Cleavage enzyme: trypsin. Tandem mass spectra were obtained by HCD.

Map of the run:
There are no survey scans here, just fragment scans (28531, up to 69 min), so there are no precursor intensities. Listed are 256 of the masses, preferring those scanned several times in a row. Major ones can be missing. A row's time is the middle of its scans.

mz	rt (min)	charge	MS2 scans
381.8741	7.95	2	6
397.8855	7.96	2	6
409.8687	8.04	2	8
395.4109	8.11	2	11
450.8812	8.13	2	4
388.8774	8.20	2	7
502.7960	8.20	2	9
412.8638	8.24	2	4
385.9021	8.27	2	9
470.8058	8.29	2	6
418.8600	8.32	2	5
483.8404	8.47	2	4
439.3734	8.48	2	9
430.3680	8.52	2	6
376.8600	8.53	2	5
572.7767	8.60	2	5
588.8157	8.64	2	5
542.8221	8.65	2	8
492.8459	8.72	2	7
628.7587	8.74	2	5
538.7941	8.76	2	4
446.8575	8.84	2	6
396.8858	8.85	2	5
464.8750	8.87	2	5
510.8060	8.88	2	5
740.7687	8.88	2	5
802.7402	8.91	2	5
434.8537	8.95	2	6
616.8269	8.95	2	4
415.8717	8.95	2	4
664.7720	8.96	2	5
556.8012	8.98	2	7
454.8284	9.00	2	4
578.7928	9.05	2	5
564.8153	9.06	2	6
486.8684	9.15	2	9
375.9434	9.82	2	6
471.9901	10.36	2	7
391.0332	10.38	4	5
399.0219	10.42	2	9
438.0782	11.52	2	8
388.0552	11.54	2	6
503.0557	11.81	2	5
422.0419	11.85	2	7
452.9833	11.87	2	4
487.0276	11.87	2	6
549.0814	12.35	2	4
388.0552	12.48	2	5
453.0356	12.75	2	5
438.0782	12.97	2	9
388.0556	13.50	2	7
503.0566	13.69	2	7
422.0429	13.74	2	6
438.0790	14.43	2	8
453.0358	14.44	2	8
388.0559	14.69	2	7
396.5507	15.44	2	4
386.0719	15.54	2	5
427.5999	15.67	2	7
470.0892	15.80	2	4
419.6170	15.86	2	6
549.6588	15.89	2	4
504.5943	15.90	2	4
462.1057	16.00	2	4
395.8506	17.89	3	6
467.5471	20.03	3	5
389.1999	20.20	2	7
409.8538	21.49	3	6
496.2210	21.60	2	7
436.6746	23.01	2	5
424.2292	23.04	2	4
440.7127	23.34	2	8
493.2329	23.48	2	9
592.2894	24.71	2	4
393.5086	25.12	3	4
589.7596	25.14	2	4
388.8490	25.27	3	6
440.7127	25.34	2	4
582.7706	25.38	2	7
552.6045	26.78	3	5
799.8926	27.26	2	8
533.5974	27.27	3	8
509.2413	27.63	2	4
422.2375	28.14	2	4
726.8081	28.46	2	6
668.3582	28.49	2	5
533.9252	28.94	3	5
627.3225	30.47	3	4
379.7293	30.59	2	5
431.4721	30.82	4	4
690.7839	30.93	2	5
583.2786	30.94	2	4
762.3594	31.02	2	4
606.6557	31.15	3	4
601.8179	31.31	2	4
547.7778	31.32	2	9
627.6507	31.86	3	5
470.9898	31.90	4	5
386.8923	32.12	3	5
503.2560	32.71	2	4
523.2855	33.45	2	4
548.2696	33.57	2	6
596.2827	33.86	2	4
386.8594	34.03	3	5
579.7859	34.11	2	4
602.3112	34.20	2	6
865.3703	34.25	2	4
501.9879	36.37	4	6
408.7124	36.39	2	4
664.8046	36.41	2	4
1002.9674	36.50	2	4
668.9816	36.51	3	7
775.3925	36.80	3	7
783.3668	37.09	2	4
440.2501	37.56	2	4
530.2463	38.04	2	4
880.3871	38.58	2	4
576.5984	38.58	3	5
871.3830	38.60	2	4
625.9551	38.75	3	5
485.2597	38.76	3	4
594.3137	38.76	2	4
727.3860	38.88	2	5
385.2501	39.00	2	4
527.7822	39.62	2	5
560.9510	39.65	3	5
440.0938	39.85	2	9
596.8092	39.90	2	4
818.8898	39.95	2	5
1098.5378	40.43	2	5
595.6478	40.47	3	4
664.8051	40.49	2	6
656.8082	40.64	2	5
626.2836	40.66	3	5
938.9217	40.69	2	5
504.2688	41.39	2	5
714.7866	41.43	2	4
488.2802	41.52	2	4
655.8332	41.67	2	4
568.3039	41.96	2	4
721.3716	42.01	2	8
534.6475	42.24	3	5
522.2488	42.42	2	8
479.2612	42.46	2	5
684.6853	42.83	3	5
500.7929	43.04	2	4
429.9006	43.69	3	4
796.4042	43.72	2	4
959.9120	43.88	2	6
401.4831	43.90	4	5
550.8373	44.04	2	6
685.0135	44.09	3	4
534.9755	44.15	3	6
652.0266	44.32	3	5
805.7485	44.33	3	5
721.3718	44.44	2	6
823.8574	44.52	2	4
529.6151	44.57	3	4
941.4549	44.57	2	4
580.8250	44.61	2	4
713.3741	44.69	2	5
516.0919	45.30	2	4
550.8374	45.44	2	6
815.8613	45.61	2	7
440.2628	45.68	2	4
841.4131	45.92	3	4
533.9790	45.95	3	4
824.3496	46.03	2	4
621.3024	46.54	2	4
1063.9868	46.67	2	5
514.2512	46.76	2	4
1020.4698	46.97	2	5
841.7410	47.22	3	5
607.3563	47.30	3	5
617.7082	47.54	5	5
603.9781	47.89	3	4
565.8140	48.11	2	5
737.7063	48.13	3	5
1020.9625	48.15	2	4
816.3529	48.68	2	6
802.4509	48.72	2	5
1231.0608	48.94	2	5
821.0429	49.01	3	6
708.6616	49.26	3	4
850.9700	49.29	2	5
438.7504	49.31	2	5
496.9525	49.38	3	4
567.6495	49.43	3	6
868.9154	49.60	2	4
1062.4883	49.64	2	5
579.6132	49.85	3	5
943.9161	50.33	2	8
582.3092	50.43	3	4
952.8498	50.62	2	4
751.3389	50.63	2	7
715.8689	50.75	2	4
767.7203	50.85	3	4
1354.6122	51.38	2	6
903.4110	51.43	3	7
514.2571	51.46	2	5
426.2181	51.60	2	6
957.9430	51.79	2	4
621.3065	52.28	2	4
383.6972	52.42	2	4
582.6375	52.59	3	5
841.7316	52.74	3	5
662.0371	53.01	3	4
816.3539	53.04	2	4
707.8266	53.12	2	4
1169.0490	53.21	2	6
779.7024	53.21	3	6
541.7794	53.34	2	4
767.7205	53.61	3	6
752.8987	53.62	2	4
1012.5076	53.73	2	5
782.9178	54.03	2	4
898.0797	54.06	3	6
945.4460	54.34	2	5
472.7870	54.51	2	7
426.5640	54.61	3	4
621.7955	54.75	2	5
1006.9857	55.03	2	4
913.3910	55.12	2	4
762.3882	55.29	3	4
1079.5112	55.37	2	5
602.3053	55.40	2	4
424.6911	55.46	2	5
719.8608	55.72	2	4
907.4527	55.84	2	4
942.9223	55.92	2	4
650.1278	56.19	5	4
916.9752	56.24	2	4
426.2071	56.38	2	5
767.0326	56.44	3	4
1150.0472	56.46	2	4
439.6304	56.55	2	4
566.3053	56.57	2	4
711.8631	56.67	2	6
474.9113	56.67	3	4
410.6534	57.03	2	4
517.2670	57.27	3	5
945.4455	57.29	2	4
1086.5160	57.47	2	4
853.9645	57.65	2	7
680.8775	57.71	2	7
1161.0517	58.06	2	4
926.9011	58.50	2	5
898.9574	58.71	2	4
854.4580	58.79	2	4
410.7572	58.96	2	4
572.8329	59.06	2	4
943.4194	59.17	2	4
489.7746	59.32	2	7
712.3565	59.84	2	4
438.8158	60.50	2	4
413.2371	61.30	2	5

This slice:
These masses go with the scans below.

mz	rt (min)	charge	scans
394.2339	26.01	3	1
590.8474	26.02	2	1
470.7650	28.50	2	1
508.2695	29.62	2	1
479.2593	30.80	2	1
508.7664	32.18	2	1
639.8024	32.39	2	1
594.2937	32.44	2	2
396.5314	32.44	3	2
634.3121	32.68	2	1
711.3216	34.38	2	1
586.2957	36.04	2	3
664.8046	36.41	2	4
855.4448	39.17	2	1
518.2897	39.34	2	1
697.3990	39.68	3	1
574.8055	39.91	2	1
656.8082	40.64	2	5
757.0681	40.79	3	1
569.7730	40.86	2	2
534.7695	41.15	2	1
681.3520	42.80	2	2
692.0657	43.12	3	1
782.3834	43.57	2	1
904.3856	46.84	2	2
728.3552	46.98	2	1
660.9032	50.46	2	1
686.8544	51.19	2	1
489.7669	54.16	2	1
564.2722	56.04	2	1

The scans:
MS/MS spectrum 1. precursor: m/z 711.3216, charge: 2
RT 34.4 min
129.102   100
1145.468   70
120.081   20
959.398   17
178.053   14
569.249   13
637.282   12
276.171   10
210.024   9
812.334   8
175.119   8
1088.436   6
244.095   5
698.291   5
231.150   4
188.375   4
Match: FKGEFNEAYC(+57.02)R as its M+1 isotope 0.99
Ions assigned: 120.081 [imm F]; 175.119 [y1]; 276.171 [b2]; 569.249 [y4]; 637.282 [y10++]; 698.291 [y5]; 812.334 [y6]; 959.398 [y7]; 1088.436 [y8]; 1145.468 [y9]

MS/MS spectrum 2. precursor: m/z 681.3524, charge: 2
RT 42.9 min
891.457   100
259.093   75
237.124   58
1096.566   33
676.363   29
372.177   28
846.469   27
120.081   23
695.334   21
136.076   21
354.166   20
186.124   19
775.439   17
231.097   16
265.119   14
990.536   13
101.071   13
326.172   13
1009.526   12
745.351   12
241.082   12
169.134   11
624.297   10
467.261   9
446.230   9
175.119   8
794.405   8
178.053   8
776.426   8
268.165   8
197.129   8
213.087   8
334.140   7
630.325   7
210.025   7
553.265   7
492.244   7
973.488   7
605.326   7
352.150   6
Match: EEIVPVAAQYDK 0.99
Ions assigned: 101.071 [imm Q]; 136.076 [imm Y]; 169.134 [VP-CO internal]; 197.129 [VP internal]; 231.097 [a2]; 241.082 [b2-H2O]; 259.093 [b2]; 268.165 [PVA internal]; 354.166 [b3-H2O]; 372.177 [b3]; 446.230 [y8++]; 467.261 [PVAAQ internal]; 553.265 [y4]; 624.297 [y5]; 630.325 [PVAAQY internal]; 695.334 [y6]; 794.405 [y7]; 891.457 [y8]; 973.488 [y9-NH3]; 990.536 [y9]

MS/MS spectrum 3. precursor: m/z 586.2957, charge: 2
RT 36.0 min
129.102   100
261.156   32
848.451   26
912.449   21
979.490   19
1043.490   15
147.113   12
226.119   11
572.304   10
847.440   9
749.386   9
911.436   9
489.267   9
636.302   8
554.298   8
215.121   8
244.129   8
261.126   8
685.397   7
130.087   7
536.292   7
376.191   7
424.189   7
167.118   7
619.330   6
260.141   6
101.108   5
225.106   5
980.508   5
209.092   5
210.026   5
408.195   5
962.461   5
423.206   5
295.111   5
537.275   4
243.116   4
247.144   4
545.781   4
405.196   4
Match: KMYLM(+15.99)LDNK 0.99
Ions assigned: 101.108 [a1]; 129.102 [y1-H2O]; 130.087 [y1-NH3]; 147.113 [y1]; 243.116 [b2-NH3]; 244.129 [y2-NH3]; 260.141 [b2]; 261.156 [y2]; 405.196 [b3-H2O]; 408.195 [MYL internal]; 423.206 [b3]; 424.189 [YLM(+15.99) internal]; 489.267 [y4]; 536.292 [b4]; 537.275 [YLM(+15.99)L internal]; 554.298 [precursor-CH4SO++]; 572.304 [y5-CH4SO]; 619.330 [b5-CH4SO]; 636.302 [y5]; 749.386 [y6]; 847.440 [b7-CH4SO]; 848.451 [y7-CH4SO]; 911.436 [b7]; 912.449 [y7]; 979.490 [y8-CH4SO]; 1043.490 [y8]

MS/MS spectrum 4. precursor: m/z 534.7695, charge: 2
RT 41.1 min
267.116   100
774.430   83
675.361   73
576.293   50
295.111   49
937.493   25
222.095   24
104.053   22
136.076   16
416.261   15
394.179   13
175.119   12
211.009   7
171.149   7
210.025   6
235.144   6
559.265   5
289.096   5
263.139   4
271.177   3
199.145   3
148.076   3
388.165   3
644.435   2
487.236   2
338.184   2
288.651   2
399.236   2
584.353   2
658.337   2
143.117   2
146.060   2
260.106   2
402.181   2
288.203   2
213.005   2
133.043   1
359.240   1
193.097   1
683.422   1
Match: MYVVC(+57.02)GAIR 0.99
Ions assigned: 104.053 [imm M]; 133.043 [imm C(cam)]; 136.076 [imm Y]; 171.149 [VV-CO internal]; 175.119 [y1]; 199.145 [VV internal]; 235.144 [YV-CO internal]; 260.106 [VC(+57.02) internal]; 263.139 [YV internal]; 267.116 [a2]; 271.177 [y2-NH3]; 288.203 [y2]; 288.651 [y5++]; 289.096 [C(+57.02)GA internal]; 295.111 [b2]; 338.184 [y6++]; 359.240 [y3]; 388.165 [VC(+57.02)GA internal]; 394.179 [b3]; 399.236 [y4-NH3]; 402.181 [C(+57.02)GAI internal]; 416.261 [y4]; 559.265 [y5-NH3]; 576.293 [y5]; 658.337 [y6-NH3]; 675.361 [y6]; 774.430 [y7]; 937.493 [y8]

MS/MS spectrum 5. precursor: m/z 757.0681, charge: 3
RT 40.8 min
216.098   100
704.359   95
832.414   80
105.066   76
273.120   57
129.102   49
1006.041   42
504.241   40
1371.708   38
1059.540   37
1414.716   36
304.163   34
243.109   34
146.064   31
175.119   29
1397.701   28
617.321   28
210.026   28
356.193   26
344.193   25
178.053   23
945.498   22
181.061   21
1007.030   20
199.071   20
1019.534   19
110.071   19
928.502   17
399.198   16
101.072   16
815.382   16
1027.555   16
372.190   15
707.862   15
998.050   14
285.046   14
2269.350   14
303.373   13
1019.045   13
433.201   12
Match: SQGVNQLKPTR(+0.98)NLQSIAEER 0.90
Ions assigned: 101.072 [imm Q]; 175.119 [y1]; 199.071 [b2-NH3]; 216.098 [b2]; 243.109 [NQ internal]; 273.120 [b3]; 304.163 [y2]; 344.193 [a4]; 356.193 [NQL internal]; 372.190 [b4]; 399.198 [QGVN internal]; 433.201 [y3]; 504.241 [y4]; 617.321 [y5]; 704.359 [y6]; 707.862 [y12++]; 815.382 [y7-NH3]; 832.414 [y7]; 945.498 [y8]; 1019.045 [y18-NH3++]; 1027.555 [y18++]; 1059.540 [y9]; 1397.701 [y12-NH3]; 1414.716 [y12]

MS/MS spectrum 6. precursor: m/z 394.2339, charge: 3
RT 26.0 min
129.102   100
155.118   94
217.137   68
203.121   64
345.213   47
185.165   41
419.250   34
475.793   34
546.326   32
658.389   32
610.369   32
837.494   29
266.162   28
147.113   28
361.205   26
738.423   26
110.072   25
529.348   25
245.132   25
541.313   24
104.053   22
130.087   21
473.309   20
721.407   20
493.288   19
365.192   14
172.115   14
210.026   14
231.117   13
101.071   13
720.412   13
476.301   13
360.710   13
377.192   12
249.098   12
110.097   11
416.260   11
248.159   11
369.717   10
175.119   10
Match: VMIVQHKPTK 0.99
Ions assigned: 101.071 [imm Q]; 104.053 [imm M]; 110.072 [imm H]; 129.102 [y1-H2O]; 130.087 [y1-NH3]; 147.113 [y1]; 203.121 [a2]; 217.137 [MI-CO internal]; 231.117 [b2]; 245.132 [MI internal]; 248.159 [y2]; 266.162 [HK internal]; 345.213 [y3]; 360.710 [y6-H2O++]; 361.205 [y6-NH3++]; 365.192 [VQH internal]; 369.717 [y6++]; 419.250 [y7++]; 473.309 [y4]; 475.793 [y8++]; 493.288 [VQHK internal]; 541.313 [y9++]; 610.369 [y5]; 720.412 [y6-H2O]; 738.423 [y6]; 837.494 [y7]

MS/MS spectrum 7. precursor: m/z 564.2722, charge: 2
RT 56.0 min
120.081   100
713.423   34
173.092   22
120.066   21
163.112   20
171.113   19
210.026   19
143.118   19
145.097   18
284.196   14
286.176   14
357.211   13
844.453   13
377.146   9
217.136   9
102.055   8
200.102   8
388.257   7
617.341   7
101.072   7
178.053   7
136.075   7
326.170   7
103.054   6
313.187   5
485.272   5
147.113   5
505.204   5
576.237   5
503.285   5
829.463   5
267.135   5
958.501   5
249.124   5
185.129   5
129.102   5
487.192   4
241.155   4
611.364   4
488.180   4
Match: TALAQFNDFT 0.99
Ions assigned: 101.072 [imm Q]; 102.055 [y1-H2O]; 120.066 [y1]; 120.081 [imm F]; 145.097 [a2]; 173.092 [b2]; 185.129 [AL internal]; 200.102 [AQ internal]; 249.124 [y2-H2O]; 267.135 [y2]; 286.176 [b3]; 313.187 [LAQ internal]; 357.211 [b4]; 377.146 [FND internal]; 485.272 [b5]; 505.204 [QFND internal]
Likely co-fragmented peptide: GLIMPLDLGAK, 2+, precursor 564.33. Ions: 147.113 [y1]; 171.113 [b2]; 284.196 [b3]; 388.257 [y4]; 503.285 [y5]; 713.423 [y7]

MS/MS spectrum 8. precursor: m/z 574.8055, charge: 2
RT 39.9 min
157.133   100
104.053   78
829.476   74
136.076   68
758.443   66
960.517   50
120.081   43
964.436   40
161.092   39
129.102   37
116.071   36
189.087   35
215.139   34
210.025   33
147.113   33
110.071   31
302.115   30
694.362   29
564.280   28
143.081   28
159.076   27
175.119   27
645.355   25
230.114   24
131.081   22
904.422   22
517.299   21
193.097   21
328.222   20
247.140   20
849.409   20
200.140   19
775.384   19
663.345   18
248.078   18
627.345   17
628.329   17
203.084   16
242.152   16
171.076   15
Match: STMALQQLEK 0.99
Ions assigned: 104.053 [imm M]; 129.102 [y1-H2O]; 147.113 [y1]; 161.092 [a2]; 171.076 [b2-H2O]; 189.087 [b2]; 302.115 [b3-H2O]; 517.299 [y4]; 627.345 [y5-H2O]; 628.329 [y5-NH3]; 645.355 [y5]; 758.443 [y6]; 829.476 [y7]; 960.517 [y8]
Likely co-fragmented peptide: AIDDAVAQMSK, 2+, precursor 574.78. Ions: 564.280 [y5]; 663.345 [y6]; 849.409 [y8]; 964.436 [y9]

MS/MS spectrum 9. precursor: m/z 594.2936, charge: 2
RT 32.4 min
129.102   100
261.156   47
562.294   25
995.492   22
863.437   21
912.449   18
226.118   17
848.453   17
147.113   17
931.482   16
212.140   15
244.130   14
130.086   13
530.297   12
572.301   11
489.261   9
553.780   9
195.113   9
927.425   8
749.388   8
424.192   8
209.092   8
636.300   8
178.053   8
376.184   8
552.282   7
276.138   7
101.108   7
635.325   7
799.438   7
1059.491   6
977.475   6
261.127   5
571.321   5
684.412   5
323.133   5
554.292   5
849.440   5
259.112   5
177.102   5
Relative to scan 3, this peptide measures about 16.00 Da heavier. The peaks in common include scan 3's y1, y2, y4, y5, y6 and y7. Moved by the same mass: that scan's b2 to 276.138, b4 to 552.282, b7 to 927.425, y8 to 1059.491.
Match: KM(+15.99)YLM(+15.99)LDNK 0.99
Ions assigned: 101.108 [a1]; 129.102 [y1-H2O]; 130.086 [y1-NH3]; 147.113 [y1]; 212.140 [b2-CH4SO]; 244.130 [y2-NH3]; 259.112 [b2-NH3]; 261.156 [y2]; 276.138 [b2]; 376.184 [y3]; 424.192 [M(+15.99)YL internal]; 489.261 [y4]; 552.282 [b4]; 562.294 [precursor-CH4SO++]; 572.301 [y5-CH4SO]; 635.325 [b5-CH4SO]; 636.300 [y5]; 749.388 [y6]; 848.453 [y7-CH4SO]; 863.437 [b7-CH4SO]; 912.449 [y7]; 927.425 [b7]; 977.475 [b8-CH4SO]; 995.492 [y8-CH4SO]; 1059.491 [y8]

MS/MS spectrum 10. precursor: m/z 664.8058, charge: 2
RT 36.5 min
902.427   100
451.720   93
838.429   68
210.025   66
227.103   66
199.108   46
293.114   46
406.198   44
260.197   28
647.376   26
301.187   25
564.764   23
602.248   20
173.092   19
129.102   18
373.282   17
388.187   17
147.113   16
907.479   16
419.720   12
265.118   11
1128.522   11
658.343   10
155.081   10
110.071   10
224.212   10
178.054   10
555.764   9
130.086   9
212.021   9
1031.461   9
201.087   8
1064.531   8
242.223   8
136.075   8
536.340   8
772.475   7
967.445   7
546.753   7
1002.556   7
Match: EAPEPM(+15.99)ELDGPK 0.99
Ions assigned: 129.102 [y1-H2O]; 130.086 [y1-NH3]; 147.113 [y1]; 173.092 [a2]; 201.087 [b2]; 301.187 [y3]; 419.720 [y8-CH4SO++]; 451.720 [y8++]; 555.764 [y10-H2O++]; 564.764 [y10++]; 602.248 [PM(+15.99)ELD internal]; 658.343 [y6]; 838.429 [y8-CH4SO]; 902.427 [y8]; 1031.461 [y9]; 1064.531 [y10-CH4SO]; 1128.522 [y10]

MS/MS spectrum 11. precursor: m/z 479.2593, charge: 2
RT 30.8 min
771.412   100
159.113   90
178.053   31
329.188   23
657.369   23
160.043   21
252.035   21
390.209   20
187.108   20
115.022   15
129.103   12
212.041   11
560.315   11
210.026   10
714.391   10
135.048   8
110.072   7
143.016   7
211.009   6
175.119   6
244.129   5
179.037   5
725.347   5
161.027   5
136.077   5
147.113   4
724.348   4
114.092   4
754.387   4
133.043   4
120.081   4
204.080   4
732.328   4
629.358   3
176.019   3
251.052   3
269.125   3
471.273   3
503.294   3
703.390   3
Match: SVGGPGLSGAR 0.99
Ions assigned: 159.113 [a2]; 175.119 [y1]; 187.108 [b2]; 244.129 [b3]; 269.125 [GGPG internal]; 329.188 [y7++]; 390.209 [y4]; 503.294 [y5]; 560.315 [y6]; 657.369 [y7]; 714.391 [y8]; 754.387 [y9-NH3]; 771.412 [y9]

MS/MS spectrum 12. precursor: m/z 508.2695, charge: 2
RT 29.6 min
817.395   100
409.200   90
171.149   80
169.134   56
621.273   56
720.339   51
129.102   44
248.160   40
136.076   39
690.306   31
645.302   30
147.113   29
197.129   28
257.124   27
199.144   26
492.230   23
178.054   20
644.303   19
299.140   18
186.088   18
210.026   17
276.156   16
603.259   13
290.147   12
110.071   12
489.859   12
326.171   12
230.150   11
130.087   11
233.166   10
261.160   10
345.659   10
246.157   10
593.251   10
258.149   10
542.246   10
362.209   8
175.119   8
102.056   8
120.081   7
Match: VVPVESEEK 0.99
Ions assigned: 102.056 [imm E]; 129.102 [y1-H2O]; 130.087 [y1-NH3]; 147.113 [y1]; 169.134 [VP-CO internal]; 171.149 [a2]; 197.129 [VP internal]; 199.144 [b2]; 276.156 [y2]; 326.171 [PVE internal]; 409.200 [y7++]; 492.230 [y4]; 542.246 [PVESE internal]; 603.259 [y5-H2O]; 621.273 [y5]; 720.339 [y6]; 817.395 [y7]

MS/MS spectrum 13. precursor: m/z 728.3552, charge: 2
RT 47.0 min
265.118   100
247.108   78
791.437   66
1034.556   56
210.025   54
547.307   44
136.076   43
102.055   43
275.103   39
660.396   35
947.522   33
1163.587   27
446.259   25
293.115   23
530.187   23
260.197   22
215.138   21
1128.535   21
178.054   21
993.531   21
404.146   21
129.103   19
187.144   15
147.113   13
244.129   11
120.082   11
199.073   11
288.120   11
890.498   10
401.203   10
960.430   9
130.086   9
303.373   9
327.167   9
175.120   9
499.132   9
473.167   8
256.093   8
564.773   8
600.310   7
Match: EYESGVMLTGELK 0.99
Ions assigned: 102.055 [a1]; 129.103 [y1-H2O]; 130.086 [y1-NH3]; 136.076 [imm Y]; 147.113 [y1]; 187.144 [LT-CO internal]; 215.138 [LT internal]; 244.129 [SGV internal]; 260.197 [y2]; 265.118 [a2]; 275.103 [b2-H2O]; 288.120 [TGE internal]; 293.115 [b2]; 401.203 [LTGE internal]; 404.146 [b3-H2O]; 446.259 [y4]; 547.307 [y5]; 660.396 [y6]; 791.437 [y7]; 890.498 [y8]; 947.522 [y9]; 1034.556 [y10]; 1163.587 [y11]

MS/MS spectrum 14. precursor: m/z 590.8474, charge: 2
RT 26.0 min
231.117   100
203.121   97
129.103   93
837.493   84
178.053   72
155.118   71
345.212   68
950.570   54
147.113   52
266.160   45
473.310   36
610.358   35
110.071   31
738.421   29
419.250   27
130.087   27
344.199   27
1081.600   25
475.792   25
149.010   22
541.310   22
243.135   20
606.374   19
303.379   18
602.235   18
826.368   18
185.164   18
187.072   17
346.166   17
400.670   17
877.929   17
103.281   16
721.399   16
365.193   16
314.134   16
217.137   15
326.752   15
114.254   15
Same neutral mass as scan 6, in a different charge state and at about the same time. The peaks in common include that scan's y3, y4, y5, y6, y7, y7++, y8++ and y9++.
Match: VMIVQHKPTK 0.99
Ions assigned: 110.071 [imm H]; 129.103 [y1-H2O]; 130.087 [y1-NH3]; 147.113 [y1]; 203.121 [a2]; 231.117 [b2]; 266.160 [HK internal]; 344.199 [b3]; 345.212 [y3]; 365.193 [VQH internal]; 419.250 [y7++]; 473.310 [y4]; 475.792 [y8++]; 541.310 [y9++]; 610.358 [y5]; 721.399 [y6-NH3]; 738.421 [y6]; 837.493 [y7]; 950.570 [y8]; 1081.600 [y9]

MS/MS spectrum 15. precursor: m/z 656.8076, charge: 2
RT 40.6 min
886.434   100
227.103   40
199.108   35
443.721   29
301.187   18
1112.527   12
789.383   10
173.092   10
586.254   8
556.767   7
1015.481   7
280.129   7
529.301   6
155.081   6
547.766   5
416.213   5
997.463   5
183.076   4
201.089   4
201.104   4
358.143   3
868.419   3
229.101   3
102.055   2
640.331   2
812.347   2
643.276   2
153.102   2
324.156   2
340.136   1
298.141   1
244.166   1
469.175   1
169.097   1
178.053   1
Relative to scan 10, this peptide measures about 16.00 Da lighter. The peaks in common include scan 10's b2 and y3. Shifted by that mass, divided by the ion's charge: that scan's y8 to 886.434, y8++ to 443.721, y9 to 1015.481, y10 to 1112.527, y10++ to 556.767.
Match: EAPEPMELDGPK 0.99
Ions assigned: 102.055 [a1]; 155.081 [GP internal]; 169.097 [AP internal]; 173.092 [a2]; 183.076 [b2-H2O]; 199.108 [PE-CO internal]; 201.089 [b2]; 227.103 [PE internal]; 229.101 [PM internal]; 244.166 [y2]; 280.129 [b3-H2O]; 298.141 [b3]; 301.187 [y3]; 324.156 [PEP internal]; 340.136 [EPM-H2O internal]; 358.143 [EPM internal]; 416.213 [y4]; 443.721 [y8++]; 529.301 [y5]; 547.766 [y10-H2O++]; 556.767 [y10++]; 586.254 [PMELD internal]; 640.331 [y6-H2O]; 643.276 [PMELDG internal]; 789.383 [y7]; 868.419 [y8-H2O]; 886.434 [y8]; 997.463 [y9-H2O]; 1015.481 [y9]; 1112.527 [y10]

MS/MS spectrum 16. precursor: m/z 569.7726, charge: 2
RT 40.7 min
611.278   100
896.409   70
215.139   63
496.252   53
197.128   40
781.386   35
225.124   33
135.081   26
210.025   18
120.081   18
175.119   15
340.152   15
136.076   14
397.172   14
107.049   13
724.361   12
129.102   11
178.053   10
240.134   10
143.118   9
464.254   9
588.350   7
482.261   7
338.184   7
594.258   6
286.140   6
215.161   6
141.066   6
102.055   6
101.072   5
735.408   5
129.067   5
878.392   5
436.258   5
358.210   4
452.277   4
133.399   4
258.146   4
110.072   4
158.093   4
Match: ELDGIDSAYR 0.99
Ions assigned: 102.055 [a1]; 136.076 [imm Y]; 158.093 [y1-NH3]; 175.119 [y1]; 215.139 [a2]; 225.124 [b2-H2O]; 286.140 [LDG internal]; 338.184 [y2]; 340.152 [b3-H2O]; 397.172 [b4-H2O]; 496.252 [y4]; 594.258 [y5-NH3]; 611.278 [y5]; 724.361 [y6]; 781.386 [y7]; 878.392 [y8-H2O]; 896.409 [y8]

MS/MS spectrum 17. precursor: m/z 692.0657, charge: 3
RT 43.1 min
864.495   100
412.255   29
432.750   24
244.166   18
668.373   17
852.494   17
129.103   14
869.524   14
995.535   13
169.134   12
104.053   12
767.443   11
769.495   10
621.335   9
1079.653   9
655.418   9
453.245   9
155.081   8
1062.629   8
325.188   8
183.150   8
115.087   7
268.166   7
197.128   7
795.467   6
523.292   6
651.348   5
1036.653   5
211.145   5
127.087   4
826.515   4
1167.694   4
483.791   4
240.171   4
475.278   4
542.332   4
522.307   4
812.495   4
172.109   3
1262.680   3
Match: KLATQLR(+0.98)GPLMPVQQPAPK 0.90
Ions assigned: 104.053 [imm M]; 127.087 [GP-CO internal]; 129.103 [y1-H2O]; 155.081 [GP internal]; 169.134 [PV-CO internal]; 183.150 [PL-CO internal]; 197.128 [PV internal]; 211.145 [PL internal]; 244.166 [y2]; 268.166 [GPL internal]; 325.188 [PVQ internal]; 412.255 [y4]; 432.750 [y8++]; 453.245 [PVQQ internal]; 475.278 [b9-NH3++]; 483.791 [b9++]; 523.292 [y5-NH3]; 542.332 [b5]; 621.335 [PVQQPA internal]; 651.348 [y6-NH3]; 655.418 [b6]; 668.373 [y6]; 767.443 [y7]; 795.467 [b7-NH3]; 812.495 [b7]; 852.494 [b8-NH3]; 864.495 [y8]; 869.524 [b8]; 995.535 [y9]; 1062.629 [b10-NH3]; 1079.653 [b10]; 1262.680 [y12]

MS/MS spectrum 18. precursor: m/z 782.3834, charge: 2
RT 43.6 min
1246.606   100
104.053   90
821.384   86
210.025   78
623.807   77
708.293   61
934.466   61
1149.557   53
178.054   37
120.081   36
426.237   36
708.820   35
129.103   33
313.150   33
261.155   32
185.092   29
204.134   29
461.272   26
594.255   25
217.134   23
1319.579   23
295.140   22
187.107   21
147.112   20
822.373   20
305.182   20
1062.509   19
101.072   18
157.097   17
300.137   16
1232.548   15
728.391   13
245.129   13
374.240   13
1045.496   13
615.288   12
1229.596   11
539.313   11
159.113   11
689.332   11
Match: VSMPSQIINC(+57.02)ETGK 0.90
Ions assigned: 101.072 [imm Q]; 104.053 [imm M]; 129.103 [y1-H2O]; 147.112 [y1]; 157.097 [PS-CO internal]; 159.113 [a2]; 185.092 [PS internal]; 187.107 [b2]; 204.134 [y2]; 295.140 [PSQ-H2O internal]; 300.137 [b3-H2O]; 305.182 [y3]; 313.150 [PSQ internal]; 426.237 [PSQI internal]; 594.255 [y5]; 615.288 [y11-NH3++]; 623.807 [y11++]; 689.332 [y12++]; 708.293 [y6]; 821.384 [y7]; 934.466 [y8]; 1045.496 [y9-NH3]; 1149.557 [y10]; 1246.606 [y11]
Likely co-fragmented peptide: FPSGPDDNC(+57.02)ISIGGK, 2+, precursor 782.36. Ions: 245.129 [b2]; 261.155 [y3]; 374.240 [y4]; 461.272 [y5]; 1232.548 [y12]

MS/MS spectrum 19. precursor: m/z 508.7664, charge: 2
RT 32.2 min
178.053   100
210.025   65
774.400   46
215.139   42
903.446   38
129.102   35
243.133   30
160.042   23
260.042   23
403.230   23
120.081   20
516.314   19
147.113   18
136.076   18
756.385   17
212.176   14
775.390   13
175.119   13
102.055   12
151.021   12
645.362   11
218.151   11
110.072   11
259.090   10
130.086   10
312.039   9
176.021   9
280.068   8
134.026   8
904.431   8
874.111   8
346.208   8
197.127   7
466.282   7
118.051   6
Match: IEEELGGAAK 0.99
Ions assigned: 102.055 [imm E]; 129.102 [y1-H2O]; 130.086 [y1-NH3]; 147.113 [y1]; 215.139 [a2]; 218.151 [y2]; 243.133 [b2]; 346.208 [y4]; 403.230 [y5]; 516.314 [y6]; 645.362 [y7]; 756.385 [y8-H2O]; 774.400 [y8]; 903.446 [y9]

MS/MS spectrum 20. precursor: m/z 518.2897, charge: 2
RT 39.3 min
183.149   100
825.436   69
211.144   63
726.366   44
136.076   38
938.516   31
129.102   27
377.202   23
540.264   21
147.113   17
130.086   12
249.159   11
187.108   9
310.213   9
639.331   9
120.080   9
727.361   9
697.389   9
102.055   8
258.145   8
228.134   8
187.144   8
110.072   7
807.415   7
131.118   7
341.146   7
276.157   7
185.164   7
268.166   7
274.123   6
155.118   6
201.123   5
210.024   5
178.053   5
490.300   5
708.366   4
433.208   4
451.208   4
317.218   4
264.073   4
Match: PLVSVYTEK 0.99
Ions assigned: 102.055 [imm E]; 129.102 [y1-H2O]; 130.086 [y1-NH3]; 136.076 [imm Y]; 147.113 [y1]; 183.149 [a2]; 187.108 [VS internal]; 211.144 [b2]; 258.145 [y2-H2O]; 276.157 [y2]; 310.213 [b3]; 377.202 [y3]; 540.264 [y4]; 639.331 [y5]; 708.366 [y6-H2O]; 726.366 [y6]; 807.415 [y7-H2O]; 825.436 [y7]; 938.516 [y8]

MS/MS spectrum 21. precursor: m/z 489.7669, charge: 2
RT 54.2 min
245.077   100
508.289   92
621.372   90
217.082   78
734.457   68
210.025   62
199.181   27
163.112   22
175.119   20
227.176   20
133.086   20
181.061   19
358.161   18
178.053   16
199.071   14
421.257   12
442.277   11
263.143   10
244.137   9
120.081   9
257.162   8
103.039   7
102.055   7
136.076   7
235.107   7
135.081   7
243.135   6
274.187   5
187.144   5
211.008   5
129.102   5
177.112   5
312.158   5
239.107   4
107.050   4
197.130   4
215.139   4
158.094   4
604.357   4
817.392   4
Match: DELLSFVR 0.99
Ions assigned: 102.055 [imm E]; 120.081 [imm F]; 158.094 [y1-NH3]; 175.119 [y1]; 199.181 [LL-CO internal]; 215.139 [EL-CO internal]; 217.082 [a2]; 227.176 [LL internal]; 235.107 [SF internal]; 243.135 [EL internal]; 245.077 [b2]; 257.162 [y2-NH3]; 274.187 [y2]; 358.161 [b3]; 421.257 [y3]; 508.289 [y4]; 621.372 [y5]; 734.457 [y6]

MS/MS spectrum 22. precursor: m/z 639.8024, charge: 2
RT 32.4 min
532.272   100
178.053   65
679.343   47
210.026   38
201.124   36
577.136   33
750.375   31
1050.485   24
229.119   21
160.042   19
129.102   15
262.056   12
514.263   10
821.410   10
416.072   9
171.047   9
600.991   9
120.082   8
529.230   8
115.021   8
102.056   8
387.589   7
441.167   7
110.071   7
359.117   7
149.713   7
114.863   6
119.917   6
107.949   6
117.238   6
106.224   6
Match: VEDNAAFPSNSK 0.90
Ions assigned: 102.056 [imm E]; 120.082 [imm F]; 129.102 [y1-H2O]; 201.124 [a2]; 229.119 [b2]; 359.117 [EDN internal]; 441.167 [b4-NH3]; 514.263 [y5-H2O]; 529.230 [b5]; 532.272 [y5]; 679.343 [y6]; 750.375 [y7]; 821.410 [y8]; 1050.485 [y10]

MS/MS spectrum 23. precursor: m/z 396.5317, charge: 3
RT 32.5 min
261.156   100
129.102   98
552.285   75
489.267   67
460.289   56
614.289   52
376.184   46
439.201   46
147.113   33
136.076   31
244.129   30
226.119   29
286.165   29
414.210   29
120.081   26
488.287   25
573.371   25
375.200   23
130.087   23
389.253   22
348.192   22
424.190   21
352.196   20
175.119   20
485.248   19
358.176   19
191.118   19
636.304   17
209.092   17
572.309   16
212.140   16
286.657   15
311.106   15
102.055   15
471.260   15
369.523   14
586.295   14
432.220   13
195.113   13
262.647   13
Same neutral mass as scan 9, at another charge and at about the same time. The peaks in common include scan 9's b4, y1, y2, y3, y4 and y5.
Match: KM(+15.99)YLM(+15.99)LDNK 0.99
Ions assigned: 129.102 [y1-H2O]; 130.087 [y1-NH3]; 136.076 [imm Y]; 147.113 [y1]; 212.140 [b2-CH4SO]; 244.129 [y2-NH3]; 261.156 [y2]; 311.106 [M(+15.99)Y internal]; 358.176 [y3-H2O]; 375.200 [y6++]; 376.184 [y3]; 424.190 [M(+15.99)YL internal]; 439.201 [b3]; 471.260 [y4-H2O]; 488.287 [b4-CH4SO]; 489.267 [y4]; 552.285 [b4]; 636.304 [y5]

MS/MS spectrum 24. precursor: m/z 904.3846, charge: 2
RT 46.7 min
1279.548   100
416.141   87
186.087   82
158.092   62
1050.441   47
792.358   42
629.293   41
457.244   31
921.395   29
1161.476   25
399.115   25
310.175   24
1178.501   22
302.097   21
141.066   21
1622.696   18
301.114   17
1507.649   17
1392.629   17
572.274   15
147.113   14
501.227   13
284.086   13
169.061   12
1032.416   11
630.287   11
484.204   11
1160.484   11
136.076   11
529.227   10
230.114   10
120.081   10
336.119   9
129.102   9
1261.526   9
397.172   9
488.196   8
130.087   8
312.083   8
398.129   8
Match: NADDITQEEYGDFYK 0.99
Ions assigned: 120.081 [imm F]; 129.102 [y1-H2O]; 130.087 [y1-NH3]; 136.076 [imm Y]; 147.113 [y1]; 158.092 [a2]; 169.061 [b2-NH3]; 186.087 [b2]; 230.114 [TQ internal]; 284.086 [b3-NH3]; 301.114 [b3]; 302.097 [ADD internal]; 310.175 [y2]; 336.119 [YGD internal]; 398.129 [b4-H2O]; 399.115 [b4-NH3]; 416.141 [b4]; 457.244 [y3]; 488.196 [TQEE internal]; 501.227 [a5]; 529.227 [b5]; 572.274 [y4]; 629.293 [y5]; 792.358 [y6]; 921.395 [y7]; 1050.441 [y8]; 1160.484 [y9-H2O]; 1161.476 [b10-H2O]; 1178.501 [y9]; 1261.526 [y10-H2O]; 1279.548 [y10]; 1392.629 [y11]; 1507.649 [y12]; 1622.696 [y13]

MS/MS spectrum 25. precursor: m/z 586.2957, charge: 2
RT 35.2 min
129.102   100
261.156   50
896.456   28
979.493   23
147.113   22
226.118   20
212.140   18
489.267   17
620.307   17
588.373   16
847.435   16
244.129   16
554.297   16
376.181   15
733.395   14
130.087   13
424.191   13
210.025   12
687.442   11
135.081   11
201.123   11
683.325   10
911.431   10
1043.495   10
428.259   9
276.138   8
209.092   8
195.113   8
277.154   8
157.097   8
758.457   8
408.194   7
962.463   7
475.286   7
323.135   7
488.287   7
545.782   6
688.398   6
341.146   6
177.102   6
Same precursor as scan 3. A modification may sit on another residue here, which would move the fragments between the two sites. Recurring here: that scan's b7, y1, y2, y4 and y8.
Match: KM(+15.99)YLMLDNK 0.99
Ions assigned: 129.102 [y1-H2O]; 130.087 [y1-NH3]; 147.113 [y1]; 212.140 [b2-CH4SO]; 244.129 [y2-NH3]; 261.156 [y2]; 276.138 [b2]; 376.181 [y3]; 408.194 [YLM internal]; 424.191 [M(+15.99)YL internal]; 488.287 [b4-CH4SO]; 489.267 [y4]; 554.297 [precursor-CH4SO++]; 620.307 [y5]; 683.325 [b5]; 733.395 [y6]; 847.435 [b7-CH4SO]; 896.456 [y7]; 911.431 [b7]; 979.493 [y8-CH4SO]; 1043.495 [y8]

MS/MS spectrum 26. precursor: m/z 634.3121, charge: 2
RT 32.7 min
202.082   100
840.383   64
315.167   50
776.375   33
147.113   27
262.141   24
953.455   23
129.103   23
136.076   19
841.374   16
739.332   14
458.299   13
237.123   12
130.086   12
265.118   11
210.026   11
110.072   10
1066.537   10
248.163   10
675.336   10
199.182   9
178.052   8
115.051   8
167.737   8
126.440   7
Match: SNLITTM(+15.99)ENTK 0.99
Ions assigned: 129.103 [y1-H2O]; 130.086 [y1-NH3]; 147.113 [y1]; 202.082 [b2]; 248.163 [y2]; 315.167 [b3]; 675.336 [y6-CH4SO]; 739.332 [y6]; 776.375 [y7-CH4SO]; 840.383 [y7]; 953.455 [y8]; 1066.537 [y9]

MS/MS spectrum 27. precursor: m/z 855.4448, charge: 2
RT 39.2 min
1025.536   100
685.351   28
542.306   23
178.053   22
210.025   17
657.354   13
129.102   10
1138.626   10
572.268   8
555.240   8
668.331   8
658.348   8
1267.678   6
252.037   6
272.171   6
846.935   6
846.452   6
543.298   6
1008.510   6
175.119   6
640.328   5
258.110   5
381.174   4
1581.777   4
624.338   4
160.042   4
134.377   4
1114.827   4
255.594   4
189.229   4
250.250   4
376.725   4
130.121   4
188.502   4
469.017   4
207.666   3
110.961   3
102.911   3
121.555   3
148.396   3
Match: KGEQEIPGLTDGNVPR 0.90
Ions assigned: 175.119 [y1]; 258.110 [EQ internal]; 272.171 [y2]; 542.306 [y5]; 555.240 [b5-NH3]; 572.268 [b5]; 657.354 [a6]; 668.331 [b6-NH3]; 685.351 [b6]; 846.935 [precursor-NH3++]; 1008.510 [y10-NH3]; 1025.536 [y10]; 1138.626 [y11]; 1267.678 [y12]; 1581.777 [y15]

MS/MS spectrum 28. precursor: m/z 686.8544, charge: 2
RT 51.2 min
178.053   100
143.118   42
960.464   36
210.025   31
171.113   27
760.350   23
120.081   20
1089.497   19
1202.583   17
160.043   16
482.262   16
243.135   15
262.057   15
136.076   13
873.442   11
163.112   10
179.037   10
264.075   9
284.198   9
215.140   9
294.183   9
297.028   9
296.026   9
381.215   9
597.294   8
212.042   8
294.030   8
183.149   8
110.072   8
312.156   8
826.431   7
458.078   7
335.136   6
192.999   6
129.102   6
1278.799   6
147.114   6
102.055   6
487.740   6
Match: AVLESIYDTSFK 0.99
Ions assigned: 102.055 [imm E]; 120.081 [imm F]; 129.102 [y1-H2O]; 136.076 [imm Y]; 143.118 [a2]; 147.114 [y1]; 171.113 [b2]; 215.140 [LE-CO internal]; 243.135 [LE internal]; 284.198 [b3]; 294.183 [y2]; 381.215 [y3]; 482.262 [y4]; 597.294 [y5]; 760.350 [y6]; 873.442 [y7]; 960.464 [y8]; 1089.497 [y9]; 1202.583 [y10]

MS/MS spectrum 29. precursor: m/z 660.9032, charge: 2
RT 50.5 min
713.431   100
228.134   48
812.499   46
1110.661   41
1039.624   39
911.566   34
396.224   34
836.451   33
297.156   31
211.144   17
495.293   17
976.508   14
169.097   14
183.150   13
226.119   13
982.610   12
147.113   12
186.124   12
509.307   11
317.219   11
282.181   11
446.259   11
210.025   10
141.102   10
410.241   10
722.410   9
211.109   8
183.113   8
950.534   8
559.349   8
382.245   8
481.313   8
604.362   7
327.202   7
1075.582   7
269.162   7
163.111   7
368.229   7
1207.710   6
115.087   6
Match: LPAGAVVPALVTGR 0.99
Ions assigned: 141.102 [PA-CO internal]; 169.097 [PA internal]; 183.150 [a2]; 211.144 [b2]; 226.119 [PAG internal]; 228.134 [GAV internal]; 282.181 [b3]; 297.156 [PAGA internal]; 327.202 [GAVV internal]; 382.245 [a5]; 396.224 [PAGAV internal]; 410.241 [b5]; 481.313 [a6]; 495.293 [PAGAVV internal]; 509.307 [b6]; 604.362 [y13++]; 713.431 [y7]; 812.499 [y8]; 911.566 [y9]; 982.610 [y10]; 1039.624 [y11]; 1110.661 [y12]; 1207.710 [y13]

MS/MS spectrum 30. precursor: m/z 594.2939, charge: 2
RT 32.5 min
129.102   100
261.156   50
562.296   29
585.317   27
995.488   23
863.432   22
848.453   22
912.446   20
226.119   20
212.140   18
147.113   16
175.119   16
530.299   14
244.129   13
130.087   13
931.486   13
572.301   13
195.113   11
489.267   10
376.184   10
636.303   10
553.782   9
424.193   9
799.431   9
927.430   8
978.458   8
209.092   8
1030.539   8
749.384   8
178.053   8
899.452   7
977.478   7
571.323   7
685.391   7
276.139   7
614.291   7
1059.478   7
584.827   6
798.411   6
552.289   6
Same neutral mass as scan 23, at another charge and at about the same time. Recurring here: that scan's b4, y1, y2, y3, y4 and y5.
Match: KM(+15.99)YLM(+15.99)LDNK 0.99
Ions assigned: 129.102 [y1-H2O]; 130.087 [y1-NH3]; 147.113 [y1]; 212.140 [b2-CH4SO]; 244.129 [y2-NH3]; 261.156 [y2]; 276.139 [b2]; 376.184 [y3]; 424.193 [M(+15.99)YL internal]; 489.267 [y4]; 552.289 [b4]; 562.296 [precursor-CH4SO++]; 572.301 [y5-CH4SO]; 636.303 [y5]; 685.391 [y6-CH4SO]; 749.384 [y6]; 848.453 [y7-CH4SO]; 863.432 [b7-CH4SO]; 912.446 [y7]; 927.430 [b7]; 977.478 [b8-CH4SO]; 995.488 [y8-CH4SO]; 1059.478 [y8]

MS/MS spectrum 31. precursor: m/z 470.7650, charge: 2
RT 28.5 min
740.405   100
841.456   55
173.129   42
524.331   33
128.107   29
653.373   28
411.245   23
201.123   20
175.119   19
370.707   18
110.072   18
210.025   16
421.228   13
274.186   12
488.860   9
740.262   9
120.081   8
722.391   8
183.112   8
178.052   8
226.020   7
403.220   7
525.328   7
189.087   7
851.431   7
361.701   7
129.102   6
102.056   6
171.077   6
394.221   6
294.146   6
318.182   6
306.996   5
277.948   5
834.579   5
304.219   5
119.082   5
Match: VTSEIHVR 0.99
Ions assigned: 102.056 [imm E]; 110.072 [imm H]; 171.077 [TS-H2O internal]; 173.129 [a2]; 175.119 [y1]; 183.112 [b2-H2O]; 189.087 [TS internal]; 201.123 [b2]; 274.186 [y2]; 318.182 [y5-H2O++]; 361.701 [y6-H2O++]; 370.707 [y6++]; 394.221 [y3-NH3]; 411.245 [y3]; 421.228 [y7++]; 524.331 [y4]; 653.373 [y5]; 722.391 [y6-H2O]; 740.405 [y6]; 841.456 [y7]

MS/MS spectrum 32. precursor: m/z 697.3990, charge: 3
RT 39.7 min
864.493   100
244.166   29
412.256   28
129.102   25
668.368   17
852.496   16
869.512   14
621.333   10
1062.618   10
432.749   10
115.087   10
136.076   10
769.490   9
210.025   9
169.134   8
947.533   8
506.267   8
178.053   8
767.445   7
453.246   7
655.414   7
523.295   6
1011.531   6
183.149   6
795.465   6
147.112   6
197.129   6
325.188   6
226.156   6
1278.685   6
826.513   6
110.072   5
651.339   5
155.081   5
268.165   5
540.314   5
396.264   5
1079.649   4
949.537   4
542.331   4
Compared with scan 17, this peptide measures about 16.00 Da heavier. The peaks in common include that scan's b8, b10, y2, y4, y6, y7, y8 and y8++. Shifted by that mass: that scan's y9 to 1011.531, y12 to 1278.685.
Match: KLATQ(+0.98)LRGPLM(+15.99)PVQQPAPK 0.85 or other 0.15
Ions assigned: 129.102 [y1-H2O]; 147.112 [y1]; 155.081 [GP internal]; 169.134 [PV-CO internal]; 197.129 [PV internal]; 226.156 [y2-H2O]; 244.166 [y2]; 268.165 [GPL internal]; 325.188 [PVQ internal]; 396.264 [b4-H2O]; 412.256 [y4]; 432.749 [y8++]; 453.246 [PVQQ internal]; 506.267 [y9++]; 540.314 [y5]; 621.333 [PVQQPA internal]; 651.339 [y6-NH3]; 668.368 [y6]; 767.445 [y7]; 795.465 [b7-NH3]; 852.496 [b8-NH3]; 864.493 [y8]; 869.512 [b8]; 947.533 [y9-CH4SO]; 949.537 [b9-NH3]; 1011.531 [y9]; 1062.618 [b10-NH3]; 1079.649 [b10]; 1278.685 [y12]

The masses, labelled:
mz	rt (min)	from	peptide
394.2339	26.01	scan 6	VMIVQHKPTK
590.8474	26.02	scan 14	VMIVQHKPTK
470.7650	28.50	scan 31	VTSEIHVR
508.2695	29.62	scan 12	VVPVESEEK
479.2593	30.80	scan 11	SVGGPGLSGAR
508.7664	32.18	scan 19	IEEELGGAAK
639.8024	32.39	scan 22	VEDNAAFPSNSK
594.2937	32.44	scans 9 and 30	KM(+15.99)YLM(+15.99)LDNK
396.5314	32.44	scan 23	KM(+15.99)YLM(+15.99)LDNK
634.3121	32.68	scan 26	SNLITTM(+15.99)ENTK
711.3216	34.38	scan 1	FKGEFNEAYC(+57.02)R as its M+1 isotope
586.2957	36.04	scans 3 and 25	KM(+15.99)YLMLDNK
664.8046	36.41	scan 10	EAPEPM(+15.99)ELDGPK
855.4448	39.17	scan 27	KGEQEIPGLTDGNVPR
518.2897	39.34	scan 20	PLVSVYTEK
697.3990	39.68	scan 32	KLATQ(+0.98)LRGPLM(+15.99)PVQQPAPK
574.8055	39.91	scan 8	STMALQQLEK
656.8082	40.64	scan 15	EAPEPMELDGPK
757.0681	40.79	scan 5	SQGVNQLKPTR(+0.98)NLQSIAEER
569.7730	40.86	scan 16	ELDGIDSAYR
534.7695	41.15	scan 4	MYVVC(+57.02)GAIR
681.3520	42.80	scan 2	EEIVPVAAQYDK
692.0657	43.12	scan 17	KLATQLR(+0.98)GPLMPVQQPAPK
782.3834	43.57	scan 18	VSMPSQIINC(+57.02)ETGK
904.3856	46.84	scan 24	NADDITQEEYGDFYK
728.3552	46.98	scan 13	EYESGVMLTGELK
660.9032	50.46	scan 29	LPAGAVVPALVTGR
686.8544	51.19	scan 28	AVLESIYDTSFK
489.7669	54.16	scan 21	DELLSFVR
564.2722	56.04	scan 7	TALAQFNDFT